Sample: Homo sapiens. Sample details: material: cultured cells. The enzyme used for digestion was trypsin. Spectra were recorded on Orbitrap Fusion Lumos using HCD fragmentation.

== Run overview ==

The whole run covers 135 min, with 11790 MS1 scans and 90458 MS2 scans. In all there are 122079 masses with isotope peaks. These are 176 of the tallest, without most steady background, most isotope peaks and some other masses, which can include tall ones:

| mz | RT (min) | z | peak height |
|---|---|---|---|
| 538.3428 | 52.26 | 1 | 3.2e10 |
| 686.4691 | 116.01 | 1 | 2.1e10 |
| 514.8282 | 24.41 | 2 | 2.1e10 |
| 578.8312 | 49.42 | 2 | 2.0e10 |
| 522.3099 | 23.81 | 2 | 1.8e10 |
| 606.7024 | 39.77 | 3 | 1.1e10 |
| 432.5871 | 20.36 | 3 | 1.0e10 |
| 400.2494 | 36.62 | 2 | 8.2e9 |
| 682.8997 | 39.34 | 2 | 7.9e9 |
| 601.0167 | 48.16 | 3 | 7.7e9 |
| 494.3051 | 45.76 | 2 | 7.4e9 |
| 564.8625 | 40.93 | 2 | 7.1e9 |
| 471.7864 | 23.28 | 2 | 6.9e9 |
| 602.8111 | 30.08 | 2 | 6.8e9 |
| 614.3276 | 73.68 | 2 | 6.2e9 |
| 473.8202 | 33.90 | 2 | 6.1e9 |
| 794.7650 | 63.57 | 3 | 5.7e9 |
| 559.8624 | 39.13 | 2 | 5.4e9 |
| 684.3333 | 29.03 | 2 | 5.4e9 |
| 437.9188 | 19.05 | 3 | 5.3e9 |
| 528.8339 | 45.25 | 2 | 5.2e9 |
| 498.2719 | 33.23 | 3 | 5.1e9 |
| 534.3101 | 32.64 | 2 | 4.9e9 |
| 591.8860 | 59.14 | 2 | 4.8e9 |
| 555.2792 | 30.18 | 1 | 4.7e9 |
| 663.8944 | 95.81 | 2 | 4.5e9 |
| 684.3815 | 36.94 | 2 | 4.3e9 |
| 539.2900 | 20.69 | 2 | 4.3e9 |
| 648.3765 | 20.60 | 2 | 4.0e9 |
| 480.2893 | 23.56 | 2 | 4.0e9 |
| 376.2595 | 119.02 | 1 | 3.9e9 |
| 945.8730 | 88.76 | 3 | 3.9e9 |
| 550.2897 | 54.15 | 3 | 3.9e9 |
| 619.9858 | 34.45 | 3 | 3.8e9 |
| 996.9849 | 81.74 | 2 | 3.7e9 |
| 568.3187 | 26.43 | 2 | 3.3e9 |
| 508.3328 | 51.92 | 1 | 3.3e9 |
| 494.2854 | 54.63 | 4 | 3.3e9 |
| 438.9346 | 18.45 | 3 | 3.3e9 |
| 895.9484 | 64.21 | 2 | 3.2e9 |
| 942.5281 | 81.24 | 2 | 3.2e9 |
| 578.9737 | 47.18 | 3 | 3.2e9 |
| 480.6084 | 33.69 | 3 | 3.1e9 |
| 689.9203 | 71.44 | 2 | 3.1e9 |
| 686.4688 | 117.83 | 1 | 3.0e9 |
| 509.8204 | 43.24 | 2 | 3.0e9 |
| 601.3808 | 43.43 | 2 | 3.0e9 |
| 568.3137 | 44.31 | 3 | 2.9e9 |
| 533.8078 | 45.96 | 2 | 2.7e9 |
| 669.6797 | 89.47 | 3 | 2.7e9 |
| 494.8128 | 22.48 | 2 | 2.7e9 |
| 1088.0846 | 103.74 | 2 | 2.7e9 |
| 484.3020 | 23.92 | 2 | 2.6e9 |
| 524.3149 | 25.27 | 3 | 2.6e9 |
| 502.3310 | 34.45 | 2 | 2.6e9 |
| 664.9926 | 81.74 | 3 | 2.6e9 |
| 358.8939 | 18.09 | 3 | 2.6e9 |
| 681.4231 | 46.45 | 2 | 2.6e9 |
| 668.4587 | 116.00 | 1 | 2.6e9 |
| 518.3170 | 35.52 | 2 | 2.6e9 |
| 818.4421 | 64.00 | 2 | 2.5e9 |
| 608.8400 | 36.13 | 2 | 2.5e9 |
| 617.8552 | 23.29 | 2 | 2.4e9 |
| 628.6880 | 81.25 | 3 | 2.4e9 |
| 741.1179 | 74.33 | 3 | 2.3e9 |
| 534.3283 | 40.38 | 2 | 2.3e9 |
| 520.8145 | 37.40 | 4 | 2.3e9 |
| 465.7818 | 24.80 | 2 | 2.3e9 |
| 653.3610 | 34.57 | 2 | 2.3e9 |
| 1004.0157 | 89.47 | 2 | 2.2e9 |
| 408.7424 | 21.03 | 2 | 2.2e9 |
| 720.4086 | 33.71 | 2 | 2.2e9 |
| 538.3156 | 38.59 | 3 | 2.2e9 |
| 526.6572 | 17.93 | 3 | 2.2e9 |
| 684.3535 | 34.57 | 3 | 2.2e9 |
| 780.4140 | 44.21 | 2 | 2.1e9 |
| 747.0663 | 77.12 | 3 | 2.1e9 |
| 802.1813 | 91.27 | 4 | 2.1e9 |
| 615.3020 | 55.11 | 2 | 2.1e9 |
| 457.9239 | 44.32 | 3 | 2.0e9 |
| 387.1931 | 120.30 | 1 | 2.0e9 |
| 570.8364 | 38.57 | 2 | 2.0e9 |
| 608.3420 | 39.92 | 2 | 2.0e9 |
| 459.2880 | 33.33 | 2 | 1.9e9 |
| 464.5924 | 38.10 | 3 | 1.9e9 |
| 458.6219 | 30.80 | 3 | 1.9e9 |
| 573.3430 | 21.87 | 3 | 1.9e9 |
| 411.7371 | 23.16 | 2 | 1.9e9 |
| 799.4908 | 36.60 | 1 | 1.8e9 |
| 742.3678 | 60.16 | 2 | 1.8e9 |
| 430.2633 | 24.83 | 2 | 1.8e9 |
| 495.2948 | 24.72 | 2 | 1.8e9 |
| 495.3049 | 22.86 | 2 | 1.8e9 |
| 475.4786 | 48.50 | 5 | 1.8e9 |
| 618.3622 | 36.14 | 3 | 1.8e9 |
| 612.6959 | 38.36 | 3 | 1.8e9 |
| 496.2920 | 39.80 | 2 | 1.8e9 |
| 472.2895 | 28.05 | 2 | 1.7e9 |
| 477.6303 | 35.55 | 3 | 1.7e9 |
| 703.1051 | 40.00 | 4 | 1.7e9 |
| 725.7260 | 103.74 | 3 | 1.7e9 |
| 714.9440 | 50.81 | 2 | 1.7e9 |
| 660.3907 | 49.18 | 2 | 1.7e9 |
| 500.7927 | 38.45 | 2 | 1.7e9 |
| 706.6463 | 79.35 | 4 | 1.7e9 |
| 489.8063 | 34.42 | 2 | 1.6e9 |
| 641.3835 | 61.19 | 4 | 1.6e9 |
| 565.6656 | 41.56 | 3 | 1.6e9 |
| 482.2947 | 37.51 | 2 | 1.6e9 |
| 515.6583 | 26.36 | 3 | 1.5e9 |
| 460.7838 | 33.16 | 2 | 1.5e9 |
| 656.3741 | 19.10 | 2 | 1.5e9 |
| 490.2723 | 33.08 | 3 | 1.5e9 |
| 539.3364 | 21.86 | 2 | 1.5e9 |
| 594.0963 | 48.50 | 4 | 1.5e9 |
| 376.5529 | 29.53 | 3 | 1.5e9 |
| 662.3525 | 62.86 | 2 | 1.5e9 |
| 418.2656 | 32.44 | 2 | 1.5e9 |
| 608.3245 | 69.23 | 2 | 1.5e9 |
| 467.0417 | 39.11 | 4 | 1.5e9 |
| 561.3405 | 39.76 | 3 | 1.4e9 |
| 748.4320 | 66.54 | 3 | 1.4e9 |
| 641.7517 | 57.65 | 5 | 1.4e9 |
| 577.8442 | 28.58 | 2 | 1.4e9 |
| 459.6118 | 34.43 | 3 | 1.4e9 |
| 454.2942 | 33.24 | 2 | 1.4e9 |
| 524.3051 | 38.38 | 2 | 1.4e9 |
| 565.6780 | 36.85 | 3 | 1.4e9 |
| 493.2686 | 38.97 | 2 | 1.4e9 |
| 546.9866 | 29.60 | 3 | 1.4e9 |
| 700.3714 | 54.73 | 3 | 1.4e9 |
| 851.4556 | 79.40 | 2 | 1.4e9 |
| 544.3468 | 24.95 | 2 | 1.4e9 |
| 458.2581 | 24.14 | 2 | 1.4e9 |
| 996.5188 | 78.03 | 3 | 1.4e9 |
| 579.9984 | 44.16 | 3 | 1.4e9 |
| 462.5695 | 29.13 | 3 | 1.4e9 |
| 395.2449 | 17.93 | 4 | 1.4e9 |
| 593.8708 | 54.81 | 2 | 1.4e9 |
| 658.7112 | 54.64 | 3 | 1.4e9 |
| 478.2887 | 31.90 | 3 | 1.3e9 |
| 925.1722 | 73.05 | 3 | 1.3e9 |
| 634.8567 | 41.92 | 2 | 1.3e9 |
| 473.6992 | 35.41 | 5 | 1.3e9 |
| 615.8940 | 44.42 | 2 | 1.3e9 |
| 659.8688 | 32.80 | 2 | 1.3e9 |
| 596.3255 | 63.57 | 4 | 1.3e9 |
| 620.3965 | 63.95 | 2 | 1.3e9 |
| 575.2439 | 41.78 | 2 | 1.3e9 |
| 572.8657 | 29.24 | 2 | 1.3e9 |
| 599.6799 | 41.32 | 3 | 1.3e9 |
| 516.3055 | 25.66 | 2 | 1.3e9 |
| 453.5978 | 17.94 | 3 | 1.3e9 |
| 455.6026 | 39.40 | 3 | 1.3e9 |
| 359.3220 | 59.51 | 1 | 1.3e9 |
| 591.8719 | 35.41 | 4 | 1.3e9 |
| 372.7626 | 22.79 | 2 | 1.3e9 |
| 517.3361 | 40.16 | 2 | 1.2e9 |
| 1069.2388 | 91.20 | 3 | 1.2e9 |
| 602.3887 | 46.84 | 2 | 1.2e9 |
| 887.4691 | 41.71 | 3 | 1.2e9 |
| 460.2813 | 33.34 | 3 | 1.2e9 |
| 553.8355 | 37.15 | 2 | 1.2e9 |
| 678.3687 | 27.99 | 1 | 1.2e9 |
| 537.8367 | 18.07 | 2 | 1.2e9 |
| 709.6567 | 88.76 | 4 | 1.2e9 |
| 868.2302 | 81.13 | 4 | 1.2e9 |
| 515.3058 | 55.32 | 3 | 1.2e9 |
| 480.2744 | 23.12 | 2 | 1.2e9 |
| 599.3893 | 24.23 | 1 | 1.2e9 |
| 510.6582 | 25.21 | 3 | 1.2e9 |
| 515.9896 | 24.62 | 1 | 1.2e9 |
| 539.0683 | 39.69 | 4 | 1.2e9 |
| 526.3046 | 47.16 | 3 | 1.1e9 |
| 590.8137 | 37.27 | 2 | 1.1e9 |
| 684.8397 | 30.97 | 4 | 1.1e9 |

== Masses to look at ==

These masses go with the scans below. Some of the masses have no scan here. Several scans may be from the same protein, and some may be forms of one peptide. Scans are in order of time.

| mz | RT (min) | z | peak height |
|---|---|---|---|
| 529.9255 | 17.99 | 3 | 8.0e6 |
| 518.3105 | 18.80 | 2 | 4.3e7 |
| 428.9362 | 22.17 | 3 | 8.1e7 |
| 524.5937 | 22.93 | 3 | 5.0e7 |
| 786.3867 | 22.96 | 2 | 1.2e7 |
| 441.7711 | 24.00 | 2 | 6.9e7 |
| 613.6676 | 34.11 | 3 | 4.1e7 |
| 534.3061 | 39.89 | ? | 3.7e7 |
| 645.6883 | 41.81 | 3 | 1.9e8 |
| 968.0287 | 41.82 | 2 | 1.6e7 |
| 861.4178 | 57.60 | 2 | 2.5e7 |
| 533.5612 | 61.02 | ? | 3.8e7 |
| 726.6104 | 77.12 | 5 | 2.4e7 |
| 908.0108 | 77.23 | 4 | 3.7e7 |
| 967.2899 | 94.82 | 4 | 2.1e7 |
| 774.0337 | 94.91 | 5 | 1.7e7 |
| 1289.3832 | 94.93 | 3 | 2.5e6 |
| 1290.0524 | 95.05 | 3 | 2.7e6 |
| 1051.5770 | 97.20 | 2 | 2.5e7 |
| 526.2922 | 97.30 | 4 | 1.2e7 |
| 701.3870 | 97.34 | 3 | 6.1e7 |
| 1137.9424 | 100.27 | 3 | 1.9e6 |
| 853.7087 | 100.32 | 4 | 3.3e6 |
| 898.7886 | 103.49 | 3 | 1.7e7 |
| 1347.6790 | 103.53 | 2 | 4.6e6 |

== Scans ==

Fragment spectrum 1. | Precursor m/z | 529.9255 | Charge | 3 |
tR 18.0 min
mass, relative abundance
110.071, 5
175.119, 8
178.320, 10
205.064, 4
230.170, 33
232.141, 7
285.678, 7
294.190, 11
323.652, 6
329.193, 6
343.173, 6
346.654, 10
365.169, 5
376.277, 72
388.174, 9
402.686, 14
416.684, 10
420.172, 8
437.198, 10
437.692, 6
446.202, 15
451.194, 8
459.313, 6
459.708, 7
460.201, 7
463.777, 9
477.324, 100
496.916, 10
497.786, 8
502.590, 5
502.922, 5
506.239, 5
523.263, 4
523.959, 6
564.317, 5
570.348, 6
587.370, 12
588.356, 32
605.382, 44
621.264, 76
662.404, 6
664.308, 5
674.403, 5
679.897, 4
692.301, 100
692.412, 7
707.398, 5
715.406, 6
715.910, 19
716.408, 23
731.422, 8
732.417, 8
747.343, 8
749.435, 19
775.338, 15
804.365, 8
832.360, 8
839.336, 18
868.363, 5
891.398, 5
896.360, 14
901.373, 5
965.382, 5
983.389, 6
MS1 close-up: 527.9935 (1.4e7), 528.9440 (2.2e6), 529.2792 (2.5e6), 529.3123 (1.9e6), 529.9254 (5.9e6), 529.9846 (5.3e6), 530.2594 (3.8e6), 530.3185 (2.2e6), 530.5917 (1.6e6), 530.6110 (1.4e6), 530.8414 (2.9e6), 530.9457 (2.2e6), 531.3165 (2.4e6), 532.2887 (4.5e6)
Potential peptides: {"ARDYDAM[Oxidation]GSQTK[TMT6plex]": 0.99}
Source protein: RuvB-like 2 (RUVBL2, Q9Y230)
Peak identities:
internal M[Oxidation]G 205.06
cleaved tag 230.17
y3-18^2 294.19
b3 343.17
b6^2 346.65
y1 376.28
b7^2 420.17
y2-18 459.31
y2 477.32
b4 506.24
y3-18 587.37
y3-17 588.36
y3 605.38
b5 621.26
a6 664.31
y4-18 674.40
b6 692.30
y4 692.41
y5-18 731.42
y5-17 732.42
y5 749.44
b7-64 775.34
b8-64 832.36
b7 839.34
a8 868.36
b8 896.36
b9-18 965.38
b9 983.39

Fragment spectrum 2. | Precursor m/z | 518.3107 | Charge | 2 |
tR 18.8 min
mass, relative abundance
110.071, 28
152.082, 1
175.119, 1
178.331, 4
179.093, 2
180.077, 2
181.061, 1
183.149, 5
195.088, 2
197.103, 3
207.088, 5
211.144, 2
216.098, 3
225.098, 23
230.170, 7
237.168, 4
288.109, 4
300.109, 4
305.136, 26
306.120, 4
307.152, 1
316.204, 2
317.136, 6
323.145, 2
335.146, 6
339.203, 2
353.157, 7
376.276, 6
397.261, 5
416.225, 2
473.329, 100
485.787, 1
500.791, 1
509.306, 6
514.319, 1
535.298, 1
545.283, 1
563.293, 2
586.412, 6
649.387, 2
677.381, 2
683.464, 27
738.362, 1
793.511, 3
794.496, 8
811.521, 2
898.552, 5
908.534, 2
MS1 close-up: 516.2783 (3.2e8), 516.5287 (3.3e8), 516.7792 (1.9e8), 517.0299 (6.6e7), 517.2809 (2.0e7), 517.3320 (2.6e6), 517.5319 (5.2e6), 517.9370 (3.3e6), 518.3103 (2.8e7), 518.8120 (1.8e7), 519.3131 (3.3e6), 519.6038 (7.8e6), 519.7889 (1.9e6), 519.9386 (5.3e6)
Potential peptides: {"HSQPIPK[TMT6plex]": 0.99}
Source protein: Pirin (PIR, O00625)
Peak identities:
Imm-H 110.07
internal PI-28 183.15
a2 197.10
b2-18 207.09
internal PI 211.14
internal SQ 216.10
b2 225.10
cleaved tag 230.17
b3-18 335.15
internal QPI 339.20
b3 353.16
y1 376.28
y2 473.33
p-18^2 509.31
a5 535.30
b5-18 545.28
b5 563.29
y3 586.41
y4 683.46
y5-17 794.50
y5 811.52
y6 898.55

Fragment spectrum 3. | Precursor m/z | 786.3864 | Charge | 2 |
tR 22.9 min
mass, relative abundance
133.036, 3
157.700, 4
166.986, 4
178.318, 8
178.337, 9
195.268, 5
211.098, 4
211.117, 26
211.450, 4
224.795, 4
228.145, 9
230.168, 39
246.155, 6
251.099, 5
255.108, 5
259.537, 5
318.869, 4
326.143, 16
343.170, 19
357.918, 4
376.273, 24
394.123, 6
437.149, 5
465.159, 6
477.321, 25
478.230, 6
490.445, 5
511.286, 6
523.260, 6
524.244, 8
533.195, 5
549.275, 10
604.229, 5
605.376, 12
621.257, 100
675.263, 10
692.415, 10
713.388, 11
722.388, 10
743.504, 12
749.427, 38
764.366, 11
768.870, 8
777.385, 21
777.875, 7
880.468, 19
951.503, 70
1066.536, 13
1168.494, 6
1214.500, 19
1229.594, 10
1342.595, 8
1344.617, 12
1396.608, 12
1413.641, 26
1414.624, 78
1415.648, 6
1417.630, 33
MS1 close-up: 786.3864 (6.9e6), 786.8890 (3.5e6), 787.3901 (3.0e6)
Against scan 1, the neutral mass is about 16.00 Da lighter. The peaks in common include scan 1's b3, b5, y1, y2, y3, y4 and y5.
Potential peptides: {"ARDYDAMGSQTK[TMT6plex]": 0.99}
Source protein: RuvB-like 2 (RUVBL2, Q9Y230)
Peak identities:
b2-17 211.12
b2 228.15
cleaved tag 230.17
b3-17 326.14
b3 343.17
y1 376.27
internal DYD 394.12
internal DYDA 465.16
y2 477.32
b5-17 604.23
y3 605.38
b5 621.26
b6-17 675.26
y4 692.42
y5 749.43
p-18^2 777.39
p-17^2 777.88
y6 880.47
y7 951.50
y8 1066.54
y9 1229.59
y10 1344.62

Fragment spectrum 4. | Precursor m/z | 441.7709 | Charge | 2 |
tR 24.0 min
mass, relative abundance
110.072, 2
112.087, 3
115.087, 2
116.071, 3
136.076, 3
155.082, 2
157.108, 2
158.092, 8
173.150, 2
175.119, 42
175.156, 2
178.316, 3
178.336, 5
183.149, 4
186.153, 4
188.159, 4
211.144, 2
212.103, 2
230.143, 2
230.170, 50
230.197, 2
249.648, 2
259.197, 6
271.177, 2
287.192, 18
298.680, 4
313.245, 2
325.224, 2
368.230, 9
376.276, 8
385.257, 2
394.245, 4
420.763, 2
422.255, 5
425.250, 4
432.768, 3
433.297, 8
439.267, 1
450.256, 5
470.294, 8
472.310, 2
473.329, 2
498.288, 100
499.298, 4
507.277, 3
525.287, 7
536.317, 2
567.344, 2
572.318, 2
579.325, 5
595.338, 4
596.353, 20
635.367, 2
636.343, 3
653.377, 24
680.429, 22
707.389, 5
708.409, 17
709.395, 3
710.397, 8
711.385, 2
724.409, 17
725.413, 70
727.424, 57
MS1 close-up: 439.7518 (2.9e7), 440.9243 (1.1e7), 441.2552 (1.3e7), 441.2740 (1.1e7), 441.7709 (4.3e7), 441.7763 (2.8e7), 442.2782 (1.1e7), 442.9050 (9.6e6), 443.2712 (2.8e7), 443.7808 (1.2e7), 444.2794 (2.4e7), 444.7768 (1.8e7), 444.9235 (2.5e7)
Potential peptides: {"[TMT6plex]-GPGGPLR": 0.95}
Source protein: Neurabin-2 (PPP1R9B, Q96SB3)
Peak identities:
Imm-R-17 112.09
y1-18 157.11
y1-17 158.09
y1 175.12
internal PGG 212.10
cleaved tag 230.17
a1 259.20
y2-17 271.18
b1 287.19
y6^2 298.68
y3-17 368.23
y3 385.26
y4-17 425.25
p-18^2 432.77
a4 470.29
b4 498.29
y5 499.30
a5 567.34
y6-17 579.33
b5 595.34
y6 596.35

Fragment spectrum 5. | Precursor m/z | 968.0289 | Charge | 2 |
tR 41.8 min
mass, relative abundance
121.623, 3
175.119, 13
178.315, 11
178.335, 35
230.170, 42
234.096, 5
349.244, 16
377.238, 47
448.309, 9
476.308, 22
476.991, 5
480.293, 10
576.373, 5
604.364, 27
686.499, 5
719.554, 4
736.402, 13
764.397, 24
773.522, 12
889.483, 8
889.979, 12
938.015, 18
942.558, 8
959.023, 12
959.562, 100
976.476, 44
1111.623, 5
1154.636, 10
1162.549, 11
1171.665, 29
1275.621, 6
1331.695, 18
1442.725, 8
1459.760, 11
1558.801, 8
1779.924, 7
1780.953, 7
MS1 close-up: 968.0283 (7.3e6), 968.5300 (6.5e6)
Potential peptides: {"[TMT6plex]-FVQC[Carbamidomethyl]PDGELQK[TMT6plex]R": 0.99}
Source protein: RuvB-like 2 (RUVBL2, Q9Y230)
Peak identities:
y1 175.12
cleaved tag 230.17
a1 349.24
b1 377.24
a2 448.31
b2 476.31
y6^2 480.29
a3 576.37
b3 604.36
a4 736.40
b4 764.40
y4 773.52
y6-17 942.56
p-18^2 959.02
b6 976.48
y8-17 1154.64
b8 1162.55
y8 1171.67
b9 1275.62
y9 1331.70
y10-17 1442.73
y10 1459.76
y11 1558.80

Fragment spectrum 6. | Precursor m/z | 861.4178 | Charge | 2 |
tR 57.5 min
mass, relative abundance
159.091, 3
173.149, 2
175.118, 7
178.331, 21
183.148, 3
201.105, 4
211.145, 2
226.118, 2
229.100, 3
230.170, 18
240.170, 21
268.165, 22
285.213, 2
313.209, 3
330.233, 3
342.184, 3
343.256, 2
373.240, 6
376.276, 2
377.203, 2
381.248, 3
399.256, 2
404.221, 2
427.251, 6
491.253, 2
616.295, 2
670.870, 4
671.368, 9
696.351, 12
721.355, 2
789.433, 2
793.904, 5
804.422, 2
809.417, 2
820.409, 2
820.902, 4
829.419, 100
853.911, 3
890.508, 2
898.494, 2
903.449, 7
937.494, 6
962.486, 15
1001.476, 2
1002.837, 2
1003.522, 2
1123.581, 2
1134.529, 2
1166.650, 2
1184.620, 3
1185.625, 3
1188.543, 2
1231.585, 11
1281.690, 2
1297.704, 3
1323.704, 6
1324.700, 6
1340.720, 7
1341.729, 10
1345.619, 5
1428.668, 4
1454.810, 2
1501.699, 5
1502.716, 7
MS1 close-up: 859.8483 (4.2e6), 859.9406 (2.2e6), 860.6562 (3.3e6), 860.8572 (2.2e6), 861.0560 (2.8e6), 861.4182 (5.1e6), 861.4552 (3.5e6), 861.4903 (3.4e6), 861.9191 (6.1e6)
Potential peptides: {"[TMT6plex]-M[Oxidation]NPGDLQWMTAGR": 0.90}
Source protein: Pirin (PIR, O00625)
Peak identities:
Imm-W 159.09
y1 175.12
cleaved tag 230.17
b1 377.20
y4 404.22
b2-64 427.25
b2 491.25
y11^2 616.30
b5-64 696.35
y6 721.36
p-64^2 829.42
b7-64 937.49
y8 962.49
b7 1001.48
y10 1134.53
y11 1231.59
y12 1345.62

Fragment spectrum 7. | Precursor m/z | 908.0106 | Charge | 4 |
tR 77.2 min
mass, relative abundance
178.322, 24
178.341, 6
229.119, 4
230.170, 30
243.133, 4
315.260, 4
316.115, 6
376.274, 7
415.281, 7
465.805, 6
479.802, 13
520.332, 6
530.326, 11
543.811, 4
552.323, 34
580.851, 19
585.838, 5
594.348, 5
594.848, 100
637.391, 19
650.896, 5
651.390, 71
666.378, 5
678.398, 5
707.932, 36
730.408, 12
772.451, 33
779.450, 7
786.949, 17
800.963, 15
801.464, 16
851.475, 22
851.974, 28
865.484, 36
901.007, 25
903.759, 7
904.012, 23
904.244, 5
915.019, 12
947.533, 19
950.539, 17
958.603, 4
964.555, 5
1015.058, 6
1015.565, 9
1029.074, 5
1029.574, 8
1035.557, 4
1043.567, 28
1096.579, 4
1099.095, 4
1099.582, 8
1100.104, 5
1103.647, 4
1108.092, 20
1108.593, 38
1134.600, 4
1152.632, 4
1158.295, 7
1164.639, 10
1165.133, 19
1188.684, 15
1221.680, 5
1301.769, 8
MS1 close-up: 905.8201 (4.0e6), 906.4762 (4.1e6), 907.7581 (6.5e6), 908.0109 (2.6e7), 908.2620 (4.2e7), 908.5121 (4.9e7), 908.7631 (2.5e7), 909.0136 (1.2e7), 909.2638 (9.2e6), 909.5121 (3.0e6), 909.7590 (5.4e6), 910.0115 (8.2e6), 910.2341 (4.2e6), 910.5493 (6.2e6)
Potential peptides: {"[TMT6plex]-IK[TMT6plex]EETEIIEGEVVEIQIDRPATGTGSK[TMT6plex]": 0.99}
Source protein: RuvB-like 2 (RUVBL2, Q9Y230)
Peak identities:
internal EV 229.12
cleaved tag 230.17
internal EI 243.13
a1 315.26
internal EGE 316.12
y1 376.27
b3^2 415.28
b4^2 479.80
y3 520.33
b5^2 530.33
y9-17^2 543.81
y9^2 552.32
b6-18^2 585.84
b6^2 594.85
b7^2 651.39
y11^2 666.38
y5 678.40
b8^2 707.93
y12^2 730.41
b9^2 772.45
y6 779.45
y13^2 786.95
b10^2 800.96
b10^2 13C 801.46
y14^2 851.48
y14^2 13C 851.97
b11^2 865.48
y15^2 901.01
p-17^4 903.76
p-17^4 13C 904.01
b12^2 915.02
y8 947.53
y16^2 950.54
b4 958.60
b13^2 964.56
y17^2 1015.06
y17^2 13C 1015.57
b14^2 1029.07
b14^2 13C 1029.57
y18^2 1043.57
y19-18^2 1099.10
y19-17^2 1099.58
y9 1103.65
y19^2 1108.09
y19^2 13C 1108.59
y20^2 1164.64
y20^2 13C 1165.13
b6 1188.68
b7 1301.77

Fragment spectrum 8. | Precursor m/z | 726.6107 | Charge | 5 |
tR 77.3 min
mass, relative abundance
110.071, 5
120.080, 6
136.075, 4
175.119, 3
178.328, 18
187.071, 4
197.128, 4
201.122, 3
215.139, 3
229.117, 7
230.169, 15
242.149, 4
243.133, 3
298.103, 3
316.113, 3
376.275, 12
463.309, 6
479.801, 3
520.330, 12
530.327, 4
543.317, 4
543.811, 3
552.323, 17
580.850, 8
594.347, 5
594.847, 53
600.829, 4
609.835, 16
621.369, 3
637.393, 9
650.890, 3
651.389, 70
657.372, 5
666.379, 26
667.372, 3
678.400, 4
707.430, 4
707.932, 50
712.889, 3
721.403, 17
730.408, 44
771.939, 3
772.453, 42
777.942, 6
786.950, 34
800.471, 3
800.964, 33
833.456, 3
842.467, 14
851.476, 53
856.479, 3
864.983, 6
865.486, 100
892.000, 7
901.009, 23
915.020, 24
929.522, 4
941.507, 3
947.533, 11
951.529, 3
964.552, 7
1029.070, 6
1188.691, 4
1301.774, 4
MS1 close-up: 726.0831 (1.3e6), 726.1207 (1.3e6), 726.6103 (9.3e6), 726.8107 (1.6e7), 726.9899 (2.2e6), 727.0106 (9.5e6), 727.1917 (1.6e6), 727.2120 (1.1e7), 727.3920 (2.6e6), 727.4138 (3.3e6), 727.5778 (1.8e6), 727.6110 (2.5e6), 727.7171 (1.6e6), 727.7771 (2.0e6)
Same neutral mass as scan 7, in a different charge state and at about the same time. The peaks in common include scan 7's y5, y8, y9^2, y11^2, y12^2, y13^2, y14^2 and y15^2.
Potential peptides: {"[TMT6plex]-IK[TMT6plex]EETEIIEGEVVEIQIDRPATGTGSK[TMT6plex]": 0.99}
Source protein: RuvB-like 2 (RUVBL2, Q9Y230)
Peak identities:
internal EG 187.07
internal EV-28 201.12
internal EI-28 215.14
internal EV 229.12
cleaved tag 230.17
internal IQ 242.15
internal EI 243.13
internal EGE-18 298.10
internal EGE 316.11
y1 376.28
y2 463.31
b4^2 479.80
y3 520.33
b5^2 530.33
y9-18^2 543.32
y9-17^2 543.81
y9^2 552.32
b6^2 594.85
y10-18^2 600.83
y10^2 609.84
b7^2 651.39
y11-18^2 657.37
y11^2 666.38
y5 678.40
b8^2 707.93
y12-18^2 721.40
y12^2 730.41
b9^2 772.45
y13-18^2 777.94
y13^2 786.95
b10^2 800.96
y7-17 833.46
y14-18^2 842.47
y14^2 851.48
b11-18^2 856.48
b11^2 865.49
y15-18^2 892.00
y15^2 901.01
b12^2 915.02
y8-18 929.52
y8 947.53
b13^2 964.55
b14^2 1029.07
b6 1188.69
b7 1301.77

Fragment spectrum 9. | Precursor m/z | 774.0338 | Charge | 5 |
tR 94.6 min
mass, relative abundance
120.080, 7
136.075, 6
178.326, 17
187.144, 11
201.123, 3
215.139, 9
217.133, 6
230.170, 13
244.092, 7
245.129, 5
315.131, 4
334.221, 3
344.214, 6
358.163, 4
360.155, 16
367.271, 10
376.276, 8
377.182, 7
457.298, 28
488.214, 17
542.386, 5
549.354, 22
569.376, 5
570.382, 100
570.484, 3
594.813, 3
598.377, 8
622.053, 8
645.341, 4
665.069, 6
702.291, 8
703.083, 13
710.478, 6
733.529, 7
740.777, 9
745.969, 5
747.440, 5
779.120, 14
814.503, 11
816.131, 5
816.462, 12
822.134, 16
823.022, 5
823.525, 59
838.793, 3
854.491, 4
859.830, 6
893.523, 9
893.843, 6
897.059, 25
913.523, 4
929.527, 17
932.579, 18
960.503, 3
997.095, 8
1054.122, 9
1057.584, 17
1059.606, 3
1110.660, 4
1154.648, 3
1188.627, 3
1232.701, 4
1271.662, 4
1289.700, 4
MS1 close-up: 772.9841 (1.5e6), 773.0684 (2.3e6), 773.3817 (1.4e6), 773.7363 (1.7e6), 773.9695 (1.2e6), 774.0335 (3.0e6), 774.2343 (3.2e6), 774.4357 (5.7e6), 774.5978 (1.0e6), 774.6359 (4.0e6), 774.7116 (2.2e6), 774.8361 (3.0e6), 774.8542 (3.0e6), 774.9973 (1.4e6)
Potential peptides: {"[TMT6plex]-NLIPFDQMTIEDLNEAFPETK[TMT6plex]LDK[TMT6plex]K[TMT6plex]": 0.99}
Source protein: ATP synthase peripheral stalk subunit d, mitochondrial (ATP5PD, O75947)
Peak identities:
Imm-F 120.08
internal TI-28 187.14
internal TI 215.14
internal PF-28 217.13
cleaved tag 230.17
internal DQ 244.09
internal PF 245.13
internal NEA 315.13
b1 344.21
internal IED 358.16
internal PFD 360.16
y2^2 367.27
y1 376.28
b2 457.30
internal PFDQ 488.21
a3 542.39
y8^3 549.35
b3 570.38
y9^3 598.38
y10^3 622.05
y11^3 665.07
y12^3 703.08
y6^2 710.48
y2 733.53
y13^3 740.78
y14^3 779.12
b5 814.50
y15^3 822.13
y8^2 823.53
y16^3 859.83
y9^2 897.06
internal PETK[TMT6plex]LD 913.52
b6 929.53
y10^2 932.58
y11^2 997.10
y12^2 1054.12
b7 1057.58
y13^2 1110.66
b8 1188.63
y15^2 1232.70
b9-18 1271.66

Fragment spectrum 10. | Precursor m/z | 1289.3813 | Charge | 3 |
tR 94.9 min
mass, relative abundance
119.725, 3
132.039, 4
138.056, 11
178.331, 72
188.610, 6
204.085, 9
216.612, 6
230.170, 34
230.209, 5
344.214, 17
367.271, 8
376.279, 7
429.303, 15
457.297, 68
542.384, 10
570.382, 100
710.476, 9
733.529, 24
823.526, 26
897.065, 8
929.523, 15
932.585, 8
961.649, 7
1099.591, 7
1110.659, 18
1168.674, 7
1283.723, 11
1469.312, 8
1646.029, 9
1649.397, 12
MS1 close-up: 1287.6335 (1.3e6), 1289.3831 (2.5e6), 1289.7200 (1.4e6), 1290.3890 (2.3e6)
The same neutral mass as scan 9, at another charge and at about the same time. Recurring here: that scan's y1, y2, y2^2, y6^2, y8^2, y9^2, y10^2 and y13^2.
Potential peptides: {"[TMT6plex]-NLIPFDQMTIEDLNEAFPETK[TMT6plex]LDK[TMT6plex]K[TMT6plex]": 0.99}
Source protein: ATP synthase peripheral stalk subunit d, mitochondrial (ATP5PD, O75947)
Peak identities:
cleaved tag 230.17
b1 344.21
y2^2 367.27
y1 376.28
a2 429.30
b2 457.30
a3 542.38
b3 570.38
y6^2 710.48
y2 733.53
y8^2 823.53
y9^2 897.07
b6 929.52
y10^2 932.59
y4 961.65
y22^3 1099.59
y13^2 1110.66
p-17^3 1283.72
y19^2 1469.31
y8 1646.03

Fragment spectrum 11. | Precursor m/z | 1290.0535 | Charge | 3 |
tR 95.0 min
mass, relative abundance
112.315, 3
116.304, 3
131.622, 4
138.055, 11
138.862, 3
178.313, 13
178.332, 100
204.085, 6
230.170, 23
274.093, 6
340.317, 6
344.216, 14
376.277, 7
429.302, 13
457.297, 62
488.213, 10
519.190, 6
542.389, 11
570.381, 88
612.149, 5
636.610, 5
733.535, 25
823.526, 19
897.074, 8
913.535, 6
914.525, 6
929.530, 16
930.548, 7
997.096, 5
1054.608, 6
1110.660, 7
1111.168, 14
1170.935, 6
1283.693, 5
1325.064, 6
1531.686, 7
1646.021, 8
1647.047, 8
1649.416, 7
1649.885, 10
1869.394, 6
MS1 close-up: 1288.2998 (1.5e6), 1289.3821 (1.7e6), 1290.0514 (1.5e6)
Potential peptides: {"[TMT6plex]-NLIPFDQMTIEDLNEAFPETK[TMT6plex]LDK[TMT6plex]K[TMT6plex] selected as M+2": 0.90}
Source protein: ATP synthase peripheral stalk subunit d, mitochondrial (ATP5PD, O75947)
Peak identities:
cleaved tag 230.17
b1 344.22
y1 376.28
a2 429.30
b2 457.30
internal PFDQ 488.21
a3 542.39
b3 570.38
y2 733.54
y8^2 823.53
b6 929.53
y11^2 997.10
y13^2 1110.66
y13^2 13C 1111.17

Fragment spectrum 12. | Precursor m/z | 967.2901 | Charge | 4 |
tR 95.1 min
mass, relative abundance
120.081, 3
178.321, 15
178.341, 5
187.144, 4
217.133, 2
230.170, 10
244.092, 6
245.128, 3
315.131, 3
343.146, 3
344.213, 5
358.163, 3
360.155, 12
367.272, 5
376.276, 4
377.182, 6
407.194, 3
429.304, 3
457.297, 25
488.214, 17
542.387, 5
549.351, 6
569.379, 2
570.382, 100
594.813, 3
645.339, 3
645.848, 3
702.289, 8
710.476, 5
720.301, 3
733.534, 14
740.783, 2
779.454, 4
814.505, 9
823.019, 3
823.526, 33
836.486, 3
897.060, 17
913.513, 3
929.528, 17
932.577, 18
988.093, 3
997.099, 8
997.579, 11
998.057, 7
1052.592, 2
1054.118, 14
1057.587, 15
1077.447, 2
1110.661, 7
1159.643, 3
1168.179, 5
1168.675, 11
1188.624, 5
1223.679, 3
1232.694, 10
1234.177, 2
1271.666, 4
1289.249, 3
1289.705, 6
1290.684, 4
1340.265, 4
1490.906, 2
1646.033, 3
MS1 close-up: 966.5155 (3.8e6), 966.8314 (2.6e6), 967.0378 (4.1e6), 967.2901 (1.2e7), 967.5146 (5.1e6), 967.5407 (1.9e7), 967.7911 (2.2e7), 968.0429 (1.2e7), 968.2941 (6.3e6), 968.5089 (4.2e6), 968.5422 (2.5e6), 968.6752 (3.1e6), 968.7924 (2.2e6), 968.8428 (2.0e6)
The same neutral mass as scan 9, at another charge. Recurring here: that scan's y8^3, y9^2, y10^2, y11^2, y12^2, y13^2, y13^3 and y15^2.
Potential peptides: {"[TMT6plex]-NLIPFDQMTIEDLNEAFPETK[TMT6plex]LDK[TMT6plex]K[TMT6plex]": 0.99}
Source protein: ATP synthase peripheral stalk subunit d, mitochondrial (ATP5PD, O75947)
Peak identities:
Imm-F 120.08
internal PF-28 217.13
cleaved tag 230.17
internal DQ 244.09
internal PF 245.13
internal NEA 315.13
b1 344.21
internal IED 358.16
internal PFD 360.16
y2^2 367.27
y1 376.28
a2 429.30
b2 457.30
internal PFDQ 488.21
a3 542.39
y8^3 549.35
b3 570.38
y6^2 710.48
internal PFDQMT 720.30
y2 733.53
y13^3 740.78
b5 814.51
y8^2 823.53
y9^2 897.06
internal PETK[TMT6plex]LD 913.51
b6 929.53
y10^2 932.58
y11-18^2 988.09
y11^2 997.10
y12^2 1054.12
b7 1057.59
y13^2 1110.66
y14^2 1168.18
y14^2 13C 1168.68
b8 1188.62
y15-18^2 1223.68
y15^2 1232.69
b9-18 1271.67
y16^2 1289.25
y8 1646.03

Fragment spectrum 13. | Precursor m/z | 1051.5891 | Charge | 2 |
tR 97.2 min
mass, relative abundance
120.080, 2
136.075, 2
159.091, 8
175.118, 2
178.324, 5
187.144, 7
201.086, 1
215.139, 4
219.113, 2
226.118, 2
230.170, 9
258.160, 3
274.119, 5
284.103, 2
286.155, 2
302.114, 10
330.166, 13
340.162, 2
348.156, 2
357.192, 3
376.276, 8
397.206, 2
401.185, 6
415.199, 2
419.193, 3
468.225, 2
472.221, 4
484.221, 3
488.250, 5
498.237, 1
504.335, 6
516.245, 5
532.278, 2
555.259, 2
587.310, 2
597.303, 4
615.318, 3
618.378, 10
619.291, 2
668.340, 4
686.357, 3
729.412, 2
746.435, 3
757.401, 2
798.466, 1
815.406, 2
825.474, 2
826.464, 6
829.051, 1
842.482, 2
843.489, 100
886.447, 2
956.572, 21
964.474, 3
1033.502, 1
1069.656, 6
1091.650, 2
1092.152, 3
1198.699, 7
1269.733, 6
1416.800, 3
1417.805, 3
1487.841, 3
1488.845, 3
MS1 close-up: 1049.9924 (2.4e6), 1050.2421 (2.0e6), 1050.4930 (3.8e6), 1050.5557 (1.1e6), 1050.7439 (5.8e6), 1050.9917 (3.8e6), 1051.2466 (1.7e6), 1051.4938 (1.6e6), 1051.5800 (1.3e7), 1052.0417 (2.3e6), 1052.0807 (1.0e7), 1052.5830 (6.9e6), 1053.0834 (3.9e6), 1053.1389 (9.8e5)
Potential peptides: {"TIDWVAFAEIIPQNQK[TMT6plex]": 0.90}
Source protein: ATP synthase peripheral stalk subunit d, mitochondrial (ATP5PD, O75947)
Peak identities:
Imm-F 120.08
Imm-W 159.09
a2 187.14
internal AE 201.09
b2 215.14
internal AF 219.11
internal PQ 226.12
cleaved tag 230.17
internal WV-28 258.16
internal DW-28 274.12
internal WV 286.16
internal DW 302.11
b3 330.17
internal PQN 340.16
internal FAE 348.16
internal WVA 357.19
y1 376.28
internal DWV 401.19
internal IDW 415.20
internal AFAE 419.19
internal DWVA 472.22
a4 488.25
b4-18 498.24
y2 504.34
b4 516.25
b5-18 597.30
b5 615.32
y3 618.38
b6-18 668.34
b6 686.36
y4-17 729.41
y4 746.44
b7-18 815.41
y5-17 826.46
y5 843.49
b8-18 886.45
y6 956.57
b9 1033.50
y7 1069.66
y8 1198.70
y9 1269.73
y10 1416.80
y10 13C 1417.81
y11 1487.84
y11 13C 1488.85

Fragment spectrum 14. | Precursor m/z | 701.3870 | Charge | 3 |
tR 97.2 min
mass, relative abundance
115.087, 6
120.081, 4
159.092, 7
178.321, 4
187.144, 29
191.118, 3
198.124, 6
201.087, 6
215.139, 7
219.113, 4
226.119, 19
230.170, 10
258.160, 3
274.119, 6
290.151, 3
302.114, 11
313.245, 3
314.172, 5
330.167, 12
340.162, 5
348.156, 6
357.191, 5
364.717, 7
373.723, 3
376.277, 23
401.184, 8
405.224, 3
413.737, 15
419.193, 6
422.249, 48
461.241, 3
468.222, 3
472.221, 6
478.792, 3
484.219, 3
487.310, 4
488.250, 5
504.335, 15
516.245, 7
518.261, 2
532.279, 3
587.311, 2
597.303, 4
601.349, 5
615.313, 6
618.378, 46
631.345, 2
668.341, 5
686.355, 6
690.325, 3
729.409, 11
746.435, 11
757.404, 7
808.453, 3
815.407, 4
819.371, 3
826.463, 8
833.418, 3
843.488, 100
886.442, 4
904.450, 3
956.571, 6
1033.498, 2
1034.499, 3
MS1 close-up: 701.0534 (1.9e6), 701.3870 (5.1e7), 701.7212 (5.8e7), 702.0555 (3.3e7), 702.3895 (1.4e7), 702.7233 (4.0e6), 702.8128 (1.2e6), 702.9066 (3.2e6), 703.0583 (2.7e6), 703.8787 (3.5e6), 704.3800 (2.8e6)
Same neutral mass as scan 13, in a different charge state and at about the same time. The peaks in common include scan 13's b6, b9, y1, y2, y3, y4, y5 and y6.
Potential peptides: {"TIDWVAFAEIIPQNQK[TMT6plex]": 0.99}
Source protein: ATP synthase peripheral stalk subunit d, mitochondrial (ATP5PD, O75947)
Peak identities:
Imm-F 120.08
Imm-W 159.09
a2 187.14
internal AF-28 191.12
internal PQ-28 198.12
internal AE 201.09
b2 215.14
internal AF 219.11
internal PQ 226.12
cleaved tag 230.17
internal DW-28 274.12
internal AFA 290.15
internal DW 302.11
internal AEI 314.17
b3 330.17
internal PQN 340.16
internal FAE 348.16
internal WVA 357.19
y4^2 373.72
y1 376.28
internal DWV 401.18
y5-17^2 413.74
internal AFAE 419.19
y5^2 422.25
internal FAEI 461.24
internal PQNQ 468.22
internal DWVA 472.22
y6^2 478.79
y2-17 487.31
a4 488.25
y2 504.34
b4 516.25
b5-18 597.30
y3-17 601.35
b5 615.31
y3 618.38
b6-18 668.34
b6 686.36
y4-17 729.41
y4 746.44
b7-18 815.41
y5-17 826.46
b7 833.42
y5 843.49
b8-18 886.44
b8 904.45
y6 956.57
b9 1033.50
b9 13C 1034.50

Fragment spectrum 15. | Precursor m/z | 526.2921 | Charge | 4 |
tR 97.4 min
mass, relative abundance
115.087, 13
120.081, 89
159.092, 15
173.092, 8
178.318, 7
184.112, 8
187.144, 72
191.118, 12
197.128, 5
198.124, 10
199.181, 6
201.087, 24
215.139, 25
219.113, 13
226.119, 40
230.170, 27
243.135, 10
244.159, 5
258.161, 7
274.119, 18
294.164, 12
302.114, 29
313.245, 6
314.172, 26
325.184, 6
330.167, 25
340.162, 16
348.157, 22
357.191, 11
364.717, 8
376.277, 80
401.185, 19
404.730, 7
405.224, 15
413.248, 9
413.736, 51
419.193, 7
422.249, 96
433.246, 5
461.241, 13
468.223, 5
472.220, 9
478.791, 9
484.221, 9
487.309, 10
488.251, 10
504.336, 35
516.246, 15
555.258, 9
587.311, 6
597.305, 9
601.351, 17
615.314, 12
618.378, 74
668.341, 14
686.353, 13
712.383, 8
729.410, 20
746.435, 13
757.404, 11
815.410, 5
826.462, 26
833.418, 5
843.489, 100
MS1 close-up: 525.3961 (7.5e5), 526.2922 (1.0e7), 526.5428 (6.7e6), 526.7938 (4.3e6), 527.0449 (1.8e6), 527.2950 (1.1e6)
Same neutral mass as scan 14, at another charge and at about the same time. Shared peaks include scan 14's b7, y1, y2, y3, y4, y5, y5^2 and y6^2.
Potential peptides: {"TIDWVAFAEIIPQNQK[TMT6plex]": 0.99}
Source protein: ATP synthase peripheral stalk subunit d, mitochondrial (ATP5PD, O75947)
Peak identities:
Imm-F 120.08
Imm-W 159.09
internal AE-28 173.09
a2 187.14
internal AF-28 191.12
b2-18 197.13
internal PQ-28 198.12
internal AE 201.09
b2 215.14
internal AF 219.11
internal PQ 226.12
cleaved tag 230.17
internal EI 243.14
y2-17^2 244.16
internal DW-28 274.12
internal DW 302.11
internal AEI 314.17
b3 330.17
internal PQN 340.16
internal FAE 348.16
internal WVA 357.19
y1 376.28
internal DWV 401.19
y5-17^2 413.74
internal AFAE 419.19
y5^2 422.25
internal FAEI 461.24
internal PQNQ 468.22
internal DWVA 472.22
y6^2 478.79
y2-17 487.31
a4 488.25
y2 504.34
b4 516.25
b5-18 597.31
y3-17 601.35
b5 615.31
y3 618.38
b6-18 668.34
b6 686.35
y4-17 729.41
y4 746.44
b7-18 815.41
y5-17 826.46
b7 833.42
y5 843.49

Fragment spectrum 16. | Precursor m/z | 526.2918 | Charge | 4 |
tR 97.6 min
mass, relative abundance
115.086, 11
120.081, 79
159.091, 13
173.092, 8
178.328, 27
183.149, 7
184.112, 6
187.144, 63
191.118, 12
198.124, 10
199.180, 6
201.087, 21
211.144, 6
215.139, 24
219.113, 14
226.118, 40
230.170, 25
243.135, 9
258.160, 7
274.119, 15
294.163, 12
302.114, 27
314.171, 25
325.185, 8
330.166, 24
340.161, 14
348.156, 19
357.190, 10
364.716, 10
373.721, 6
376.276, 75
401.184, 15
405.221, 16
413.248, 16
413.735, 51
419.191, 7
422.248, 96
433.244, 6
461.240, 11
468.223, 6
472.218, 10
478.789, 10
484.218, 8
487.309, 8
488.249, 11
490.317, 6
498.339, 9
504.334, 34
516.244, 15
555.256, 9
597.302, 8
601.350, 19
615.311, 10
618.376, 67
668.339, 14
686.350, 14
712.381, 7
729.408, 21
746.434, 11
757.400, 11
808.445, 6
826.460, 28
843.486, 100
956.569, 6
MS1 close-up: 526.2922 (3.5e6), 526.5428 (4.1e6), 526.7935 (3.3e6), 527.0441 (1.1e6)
Same neutral mass as scan 14, at another charge and at about the same time. The peaks in common include that scan's y2, y3, y4, y4^2, y5, y5^2, y6 and y6^2.
Potential peptides: {"TIDWVAFAEIIPQNQK[TMT6plex]": 0.99}
Source protein: ATP synthase peripheral stalk subunit d, mitochondrial (ATP5PD, O75947)
Peak identities:
Imm-F 120.08
Imm-W 159.09
internal AE-28 173.09
internal IP-28 183.15
a2 187.14
internal AF-28 191.12
internal PQ-28 198.12
internal AE 201.09
internal IP 211.14
b2 215.14
internal AF 219.11
internal PQ 226.12
cleaved tag 230.17
internal EI 243.14
internal DW-28 274.12
internal DW 302.11
internal AEI 314.17
b3 330.17
internal PQN 340.16
internal FAE 348.16
internal WVA 357.19
y4^2 373.72
y1 376.28
internal DWV 401.18
y5-17^2 413.74
internal AFAE 419.19
y5^2 422.25
internal FAEI 461.24
internal PQNQ 468.22
internal DWVA 472.22
y6^2 478.79
y2-17 487.31
a4 488.25
y2 504.33
b4 516.24
b5-18 597.30
y3-17 601.35
b5 615.31
y3 618.38
b6-18 668.34
b6 686.35
y4-17 729.41
y4 746.43
y5-17 826.46
y5 843.49
y6 956.57

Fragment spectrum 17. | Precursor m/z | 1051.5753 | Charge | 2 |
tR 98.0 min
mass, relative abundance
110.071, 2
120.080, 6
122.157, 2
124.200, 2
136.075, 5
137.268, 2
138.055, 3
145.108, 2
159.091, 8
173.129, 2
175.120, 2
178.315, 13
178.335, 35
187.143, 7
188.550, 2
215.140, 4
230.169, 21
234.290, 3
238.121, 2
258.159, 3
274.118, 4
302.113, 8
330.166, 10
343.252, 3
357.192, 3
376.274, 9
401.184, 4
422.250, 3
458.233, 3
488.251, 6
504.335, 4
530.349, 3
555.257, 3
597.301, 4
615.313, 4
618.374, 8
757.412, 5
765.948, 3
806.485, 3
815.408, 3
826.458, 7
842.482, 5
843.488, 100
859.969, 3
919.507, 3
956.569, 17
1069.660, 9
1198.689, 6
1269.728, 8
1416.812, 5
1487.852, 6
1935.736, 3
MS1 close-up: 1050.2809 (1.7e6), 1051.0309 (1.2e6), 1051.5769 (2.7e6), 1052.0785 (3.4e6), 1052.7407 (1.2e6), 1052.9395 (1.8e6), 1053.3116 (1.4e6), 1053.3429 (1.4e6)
The same neutral mass as scan 16, at another charge and at about the same time. Shared peaks include that scan's b2, b3, b5, y1, y2, y3, y5 and y6.
Potential peptides: {"TIDWVAFAEIIPQNQK[TMT6plex]": 0.99}
Source protein: ATP synthase peripheral stalk subunit d, mitochondrial (ATP5PD, O75947)
Peak identities:
Imm-F 120.08
Imm-W 159.09
a2 187.14
b2 215.14
cleaved tag 230.17
internal DW-28 274.12
internal DW 302.11
b3 330.17
internal WVA 357.19
y1 376.27
internal DWV 401.18
y2 504.34
b5-18 597.30
b5 615.31
y3 618.37
b7-18 815.41
y5-17 826.46
y5 843.49
y6 956.57
y7 1069.66
y8 1198.69
y9 1269.73
y10 1416.81
y11 1487.85

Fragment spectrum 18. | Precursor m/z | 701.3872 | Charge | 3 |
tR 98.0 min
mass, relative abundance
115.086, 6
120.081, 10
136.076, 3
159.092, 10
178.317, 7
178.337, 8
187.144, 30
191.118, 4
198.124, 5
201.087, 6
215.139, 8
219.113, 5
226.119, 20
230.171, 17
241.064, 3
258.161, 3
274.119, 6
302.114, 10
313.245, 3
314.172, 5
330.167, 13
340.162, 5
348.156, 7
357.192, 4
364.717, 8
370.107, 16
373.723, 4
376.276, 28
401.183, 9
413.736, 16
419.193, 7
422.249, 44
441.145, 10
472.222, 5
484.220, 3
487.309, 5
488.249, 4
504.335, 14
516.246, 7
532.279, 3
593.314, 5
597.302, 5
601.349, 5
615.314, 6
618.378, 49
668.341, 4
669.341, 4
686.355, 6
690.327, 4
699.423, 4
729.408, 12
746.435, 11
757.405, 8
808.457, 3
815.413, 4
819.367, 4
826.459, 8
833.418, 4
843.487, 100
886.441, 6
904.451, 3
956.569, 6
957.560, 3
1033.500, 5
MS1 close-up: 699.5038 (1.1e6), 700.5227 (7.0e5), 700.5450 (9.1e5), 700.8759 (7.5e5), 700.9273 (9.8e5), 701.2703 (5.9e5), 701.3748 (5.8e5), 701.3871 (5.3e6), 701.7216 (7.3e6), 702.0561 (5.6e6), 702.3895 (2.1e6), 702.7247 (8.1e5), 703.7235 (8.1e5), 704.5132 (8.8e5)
Same neutral mass as scan 15, at another charge. Recurring here: scan 15's b6, b7, y1, y2, y3, y4, y5 and y5^2.
Potential peptides: {"TIDWVAFAEIIPQNQK[TMT6plex]": 0.99}
Source protein: ATP synthase peripheral stalk subunit d, mitochondrial (ATP5PD, O75947)
Peak identities:
Imm-F 120.08
Imm-W 159.09
a2 187.14
internal AF-28 191.12
internal PQ-28 198.12
internal AE 201.09
b2 215.14
internal AF 219.11
internal PQ 226.12
cleaved tag 230.17
internal DW-28 274.12
internal DW 302.11
internal AEI 314.17
b3 330.17
internal PQN 340.16
internal FAE 348.16
internal WVA 357.19
y4^2 373.72
y1 376.28
internal DWV 401.18
y5-17^2 413.74
internal AFAE 419.19
y5^2 422.25
internal DWVA 472.22
y2-17 487.31
a4 488.25
y2 504.34
b4 516.25
b5-18 597.30
y3-17 601.35
b5 615.31
y3 618.38
b6-18 668.34
b6 686.36
y4-17 729.41
y4 746.44
b7-18 815.41
y5-17 826.46
b7 833.42
y5 843.49
b8-18 886.44
b8 904.45
y6 956.57
b9 1033.50

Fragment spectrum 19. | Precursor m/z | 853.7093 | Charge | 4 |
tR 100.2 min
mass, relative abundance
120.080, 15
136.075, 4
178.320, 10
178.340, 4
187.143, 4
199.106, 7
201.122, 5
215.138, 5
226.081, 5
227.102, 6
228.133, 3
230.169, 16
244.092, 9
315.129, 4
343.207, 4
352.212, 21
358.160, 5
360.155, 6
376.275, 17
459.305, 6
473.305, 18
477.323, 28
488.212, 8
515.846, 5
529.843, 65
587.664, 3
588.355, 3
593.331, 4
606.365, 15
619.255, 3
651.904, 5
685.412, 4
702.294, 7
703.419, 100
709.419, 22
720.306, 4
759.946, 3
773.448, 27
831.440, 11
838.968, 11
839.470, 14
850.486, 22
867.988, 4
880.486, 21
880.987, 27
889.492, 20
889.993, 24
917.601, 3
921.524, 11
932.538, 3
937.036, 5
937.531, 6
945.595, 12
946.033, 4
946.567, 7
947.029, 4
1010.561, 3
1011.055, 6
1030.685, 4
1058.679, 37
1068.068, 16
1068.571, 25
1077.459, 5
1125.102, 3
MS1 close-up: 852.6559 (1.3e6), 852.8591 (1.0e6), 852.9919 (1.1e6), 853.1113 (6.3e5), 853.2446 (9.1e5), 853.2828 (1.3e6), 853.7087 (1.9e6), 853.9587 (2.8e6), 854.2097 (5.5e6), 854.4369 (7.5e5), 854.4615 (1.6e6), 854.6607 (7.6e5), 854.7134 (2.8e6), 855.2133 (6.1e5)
Potential peptides: {"[TMT6plex]-MK[TMT6plex]NLIPFDQMTIEDLNEAFPETK[TMT6plex]": 0.99}
Source protein: ATP synthase peripheral stalk subunit d, mitochondrial (ATP5PD, O75947)
Peak identities:
Imm-F 120.08
internal TI-28 187.14
internal PE-28 199.11
internal TI 215.14
internal PE 227.10
internal NL 228.13
cleaved tag 230.17
internal DQ 244.09
internal NEA 315.13
y4-18^2 343.21
y4^2 352.21
internal IED 358.16
internal PFD 360.16
y1 376.28
b4^2 473.31
y2 477.32
internal PFDQ 488.21
b5^2 529.84
y3-18 588.36
y3 606.37
internal PFDQM 619.26
b7^2 651.90
y4-18 685.41
y4 703.42
b8^2 709.42
internal PFDQMT 720.31
b9^2 773.45
b10^2 838.97
b10^2 13C 839.47
y5 850.49
b11-18^2 880.49
b11-18^2 13C 880.99
b11^2 889.49
b11^2 13C 889.99
a4 917.60
y6 921.52
b12-18^2 937.04
b12-18^2 13C 937.53
b4 945.60
b12^2 946.03
b13^2 1010.56
b13^2 13C 1011.06
a5 1030.69
b5 1058.68
b14^2 1068.07
b14^2 13C 1068.57

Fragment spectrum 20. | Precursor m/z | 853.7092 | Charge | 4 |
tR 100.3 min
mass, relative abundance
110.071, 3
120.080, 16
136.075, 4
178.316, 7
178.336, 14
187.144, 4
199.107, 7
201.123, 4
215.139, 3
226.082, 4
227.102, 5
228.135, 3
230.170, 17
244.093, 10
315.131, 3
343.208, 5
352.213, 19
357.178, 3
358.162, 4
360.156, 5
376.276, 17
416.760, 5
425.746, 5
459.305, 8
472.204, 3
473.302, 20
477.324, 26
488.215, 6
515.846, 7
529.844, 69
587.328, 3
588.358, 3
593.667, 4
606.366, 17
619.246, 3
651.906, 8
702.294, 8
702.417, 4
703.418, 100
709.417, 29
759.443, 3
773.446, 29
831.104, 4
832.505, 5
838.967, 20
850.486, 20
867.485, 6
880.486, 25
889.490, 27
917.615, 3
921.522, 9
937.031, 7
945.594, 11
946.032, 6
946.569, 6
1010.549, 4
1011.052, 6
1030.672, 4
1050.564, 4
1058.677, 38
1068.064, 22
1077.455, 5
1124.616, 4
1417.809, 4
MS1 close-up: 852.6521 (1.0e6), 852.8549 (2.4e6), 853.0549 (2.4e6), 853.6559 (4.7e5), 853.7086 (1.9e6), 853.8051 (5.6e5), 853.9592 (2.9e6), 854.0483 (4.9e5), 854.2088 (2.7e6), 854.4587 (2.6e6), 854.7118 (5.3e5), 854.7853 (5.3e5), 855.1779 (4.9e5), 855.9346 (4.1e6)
The same precursor as scan 19 and at about the same time. The peaks in common include that scan's b14^2, y1, y2, y3, y4, y4^2, y5 and y6.
Potential peptides: {"[TMT6plex]-MK[TMT6plex]NLIPFDQMTIEDLNEAFPETK[TMT6plex]": 0.99}
Source protein: ATP synthase peripheral stalk subunit d, mitochondrial (ATP5PD, O75947)
Peak identities:
Imm-F 120.08
internal TI-28 187.14
internal PE-28 199.11
internal TI 215.14
internal PE 227.10
internal NL 228.14
cleaved tag 230.17
internal DQ 244.09
internal NEA 315.13
y4-18^2 343.21
y4^2 352.21
internal LNE 357.18
internal IED 358.16
internal PFD 360.16
y1 376.28
b3^2 416.76
y5^2 425.75
internal EDLN 472.20
b4^2 473.30
y2 477.32
internal PFDQ 488.22
b5^2 529.84
y3-18 588.36
y3 606.37
b7^2 651.91
y4 703.42
b8^2 709.42
b9^2 773.45
b3 832.51
b10^2 838.97
y5 850.49
b11-18^2 880.49
b11^2 889.49
y6 921.52
b12-18^2 937.03
b4 945.59
b12^2 946.03
b13^2 1010.55
b13^2 13C 1011.05
y7 1050.56
b5 1058.68
b14^2 1068.06
b15^2 1124.62

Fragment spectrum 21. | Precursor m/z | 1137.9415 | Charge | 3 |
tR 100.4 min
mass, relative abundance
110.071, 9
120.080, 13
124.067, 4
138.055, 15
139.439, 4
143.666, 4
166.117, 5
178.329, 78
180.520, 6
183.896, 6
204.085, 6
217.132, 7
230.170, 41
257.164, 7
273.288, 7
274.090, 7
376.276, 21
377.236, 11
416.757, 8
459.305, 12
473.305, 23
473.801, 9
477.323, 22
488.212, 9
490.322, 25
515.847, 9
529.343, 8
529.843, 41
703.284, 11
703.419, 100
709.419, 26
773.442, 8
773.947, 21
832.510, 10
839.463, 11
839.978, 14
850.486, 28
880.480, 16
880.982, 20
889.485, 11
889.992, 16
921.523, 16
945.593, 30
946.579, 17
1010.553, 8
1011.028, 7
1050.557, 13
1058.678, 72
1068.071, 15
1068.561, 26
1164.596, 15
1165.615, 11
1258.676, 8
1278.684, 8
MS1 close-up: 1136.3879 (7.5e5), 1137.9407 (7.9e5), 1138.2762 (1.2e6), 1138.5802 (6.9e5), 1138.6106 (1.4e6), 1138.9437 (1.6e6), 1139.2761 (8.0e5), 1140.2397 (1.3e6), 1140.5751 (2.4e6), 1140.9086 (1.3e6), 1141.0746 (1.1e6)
Same neutral mass as scan 20, at another charge and at about the same time. Recurring here: scan 20's b13^2, b14^2, y1, y2, y4, y5, y6 and y7.
Potential peptides: {"[TMT6plex]-MK[TMT6plex]NLIPFDQMTIEDLNEAFPETK[TMT6plex]": 0.99}
Source protein: ATP synthase peripheral stalk subunit d, mitochondrial (ATP5PD, O75947)
Peak identities:
Imm-F 120.08
cleaved tag 230.17
y1 376.28
b3^2 416.76
y2-18 459.31
b4^2 473.31
y2 477.32
internal PFDQ 488.21
b5^2 529.84
y4 703.42
b8^2 709.42
b9^2 773.44
b3 832.51
y5 850.49
b11-18^2 880.48
b11-17^2 880.98
b11^2 889.49
b11^2 13C 889.99
y6 921.52
b4 945.59
b13^2 1010.55
y7 1050.56
b5 1058.68
b14^2 1068.07
y8 1164.60

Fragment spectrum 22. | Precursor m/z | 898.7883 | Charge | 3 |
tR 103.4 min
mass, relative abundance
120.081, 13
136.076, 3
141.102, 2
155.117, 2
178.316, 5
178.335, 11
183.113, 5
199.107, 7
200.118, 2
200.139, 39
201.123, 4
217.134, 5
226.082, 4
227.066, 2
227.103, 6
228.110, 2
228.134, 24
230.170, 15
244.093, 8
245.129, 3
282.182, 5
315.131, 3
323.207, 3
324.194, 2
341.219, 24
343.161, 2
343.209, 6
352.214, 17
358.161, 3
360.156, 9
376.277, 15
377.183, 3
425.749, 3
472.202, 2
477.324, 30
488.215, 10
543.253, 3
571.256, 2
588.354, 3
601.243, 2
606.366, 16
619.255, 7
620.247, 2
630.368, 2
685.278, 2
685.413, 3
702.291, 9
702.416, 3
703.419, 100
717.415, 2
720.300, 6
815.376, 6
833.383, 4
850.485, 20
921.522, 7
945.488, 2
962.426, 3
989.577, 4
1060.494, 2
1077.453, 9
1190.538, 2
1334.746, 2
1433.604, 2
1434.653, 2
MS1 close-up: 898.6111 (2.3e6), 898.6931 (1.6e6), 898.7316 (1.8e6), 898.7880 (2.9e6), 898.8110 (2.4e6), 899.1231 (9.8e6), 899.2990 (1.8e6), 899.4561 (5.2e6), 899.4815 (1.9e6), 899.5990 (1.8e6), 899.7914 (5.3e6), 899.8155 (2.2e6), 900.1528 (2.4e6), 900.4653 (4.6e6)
Relative to scan 21, this peptide measures about 717.46 Da lighter. Shared peaks include that scan's y1, y2, y4, y5 and y6. Moved by the same mass: scan 21's b4 to 228.13 (b2 here), b5 to 341.22 (b3 here).
Potential peptides: {"NLIPFDQMTIEDLNEAFPETK[TMT6plex]": 0.90}
Source protein: ATP synthase peripheral stalk subunit d, mitochondrial (ATP5PD, O75947)
Peak identities:
Imm-F 120.08
internal PE-28 199.11
a2 200.14
internal PF-28 217.13
internal PE 227.10
b2 228.13
cleaved tag 230.17
internal DQ 244.09
internal PF 245.13
internal NEA 315.13
b3-18 323.21
b3-17 324.19
b3 341.22
internal DLN 343.16
y4-18^2 343.21
y4^2 352.21
internal IED 358.16
internal PFD 360.16
y1 376.28
y5^2 425.75
internal EDLN 472.20
y2 477.32
internal PFDQ 488.22
y3-18 588.35
y3 606.37
internal PFDQM 619.26
y4-18 685.41
y4 703.42
internal PFDQMT 720.30
y5 850.49
y6 921.52

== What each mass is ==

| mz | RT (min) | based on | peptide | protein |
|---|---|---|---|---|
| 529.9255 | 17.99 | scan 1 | ARDYDAM[Oxidation]GSQTK[TMT6plex] | RUVBL2 |
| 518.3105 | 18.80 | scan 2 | HSQPIPK[TMT6plex] | PIR |
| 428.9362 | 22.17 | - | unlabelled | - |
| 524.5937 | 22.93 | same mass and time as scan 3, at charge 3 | ARDYDAMGSQTK[TMT6plex] | RUVBL2 |
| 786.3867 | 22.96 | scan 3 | ARDYDAMGSQTK[TMT6plex] | RUVBL2 |
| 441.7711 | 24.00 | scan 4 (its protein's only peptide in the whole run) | [TMT6plex]-GPGGPLR | PPP1R9B (rests on one peptide) |
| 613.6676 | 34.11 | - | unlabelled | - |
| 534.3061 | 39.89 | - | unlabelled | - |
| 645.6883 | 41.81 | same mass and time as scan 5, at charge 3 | [TMT6plex]-FVQC[Carbamidomethyl]PDGELQK[TMT6plex]R | RUVBL2 |
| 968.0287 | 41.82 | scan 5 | [TMT6plex]-FVQC[Carbamidomethyl]PDGELQK[TMT6plex]R | RUVBL2 |
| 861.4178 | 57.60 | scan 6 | [TMT6plex]-M[Oxidation]NPGDLQWMTAGR | PIR |
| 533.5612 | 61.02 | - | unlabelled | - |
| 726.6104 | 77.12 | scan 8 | [TMT6plex]-IK[TMT6plex]EETEIIEGEVVEIQIDRPATGTGSK[TMT6plex] | RUVBL2 |
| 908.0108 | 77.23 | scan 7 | [TMT6plex]-IK[TMT6plex]EETEIIEGEVVEIQIDRPATGTGSK[TMT6plex] | RUVBL2 |
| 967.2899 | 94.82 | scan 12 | [TMT6plex]-NLIPFDQMTIEDLNEAFPETK[TMT6plex]LDK[TMT6plex]K[TMT6plex] | ATP5PD |
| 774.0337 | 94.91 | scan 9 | [TMT6plex]-NLIPFDQMTIEDLNEAFPETK[TMT6plex]LDK[TMT6plex]K[TMT6plex] | ATP5PD |
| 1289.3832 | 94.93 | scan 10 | [TMT6plex]-NLIPFDQMTIEDLNEAFPETK[TMT6plex]LDK[TMT6plex]K[TMT6plex] | ATP5PD |
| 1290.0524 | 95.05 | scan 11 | [TMT6plex]-NLIPFDQMTIEDLNEAFPETK[TMT6plex]LDK[TMT6plex]K[TMT6plex] selected as M+2 | ATP5PD |
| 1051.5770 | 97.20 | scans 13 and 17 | TIDWVAFAEIIPQNQK[TMT6plex] | ATP5PD |
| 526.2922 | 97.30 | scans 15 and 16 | TIDWVAFAEIIPQNQK[TMT6plex] | ATP5PD |
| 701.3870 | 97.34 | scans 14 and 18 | TIDWVAFAEIIPQNQK[TMT6plex] | ATP5PD |
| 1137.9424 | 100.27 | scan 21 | [TMT6plex]-MK[TMT6plex]NLIPFDQMTIEDLNEAFPETK[TMT6plex] | ATP5PD |
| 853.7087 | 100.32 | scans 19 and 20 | [TMT6plex]-MK[TMT6plex]NLIPFDQMTIEDLNEAFPETK[TMT6plex] | ATP5PD |
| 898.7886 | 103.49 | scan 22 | NLIPFDQMTIEDLNEAFPETK[TMT6plex] | ATP5PD |
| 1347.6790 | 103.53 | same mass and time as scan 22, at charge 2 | NLIPFDQMTIEDLNEAFPETK[TMT6plex] | ATP5PD |

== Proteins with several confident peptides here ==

- Scans 1, 3, 5, 7 and 8: 3 peptides of RuvB-like 2 (RUVBL2, Q9Y230). These scans cover residues 131-157 and 212-235 of its 463 residues.
- Scans 2 and 6: 2 peptides of Pirin (PIR, O00625). These scans cover residues 85-97 and 182-188 of its 290 residues.
- Scans 9, 10, 11, 12, 13, 14, 15, 16, 17, 18, 19, 20, 21 and 22: 4 peptides of ATP synthase peripheral stalk subunit d, mitochondrial (ATP5PD, O75947). These scans cover residues 10-25 and 122-148 of its 161 residues.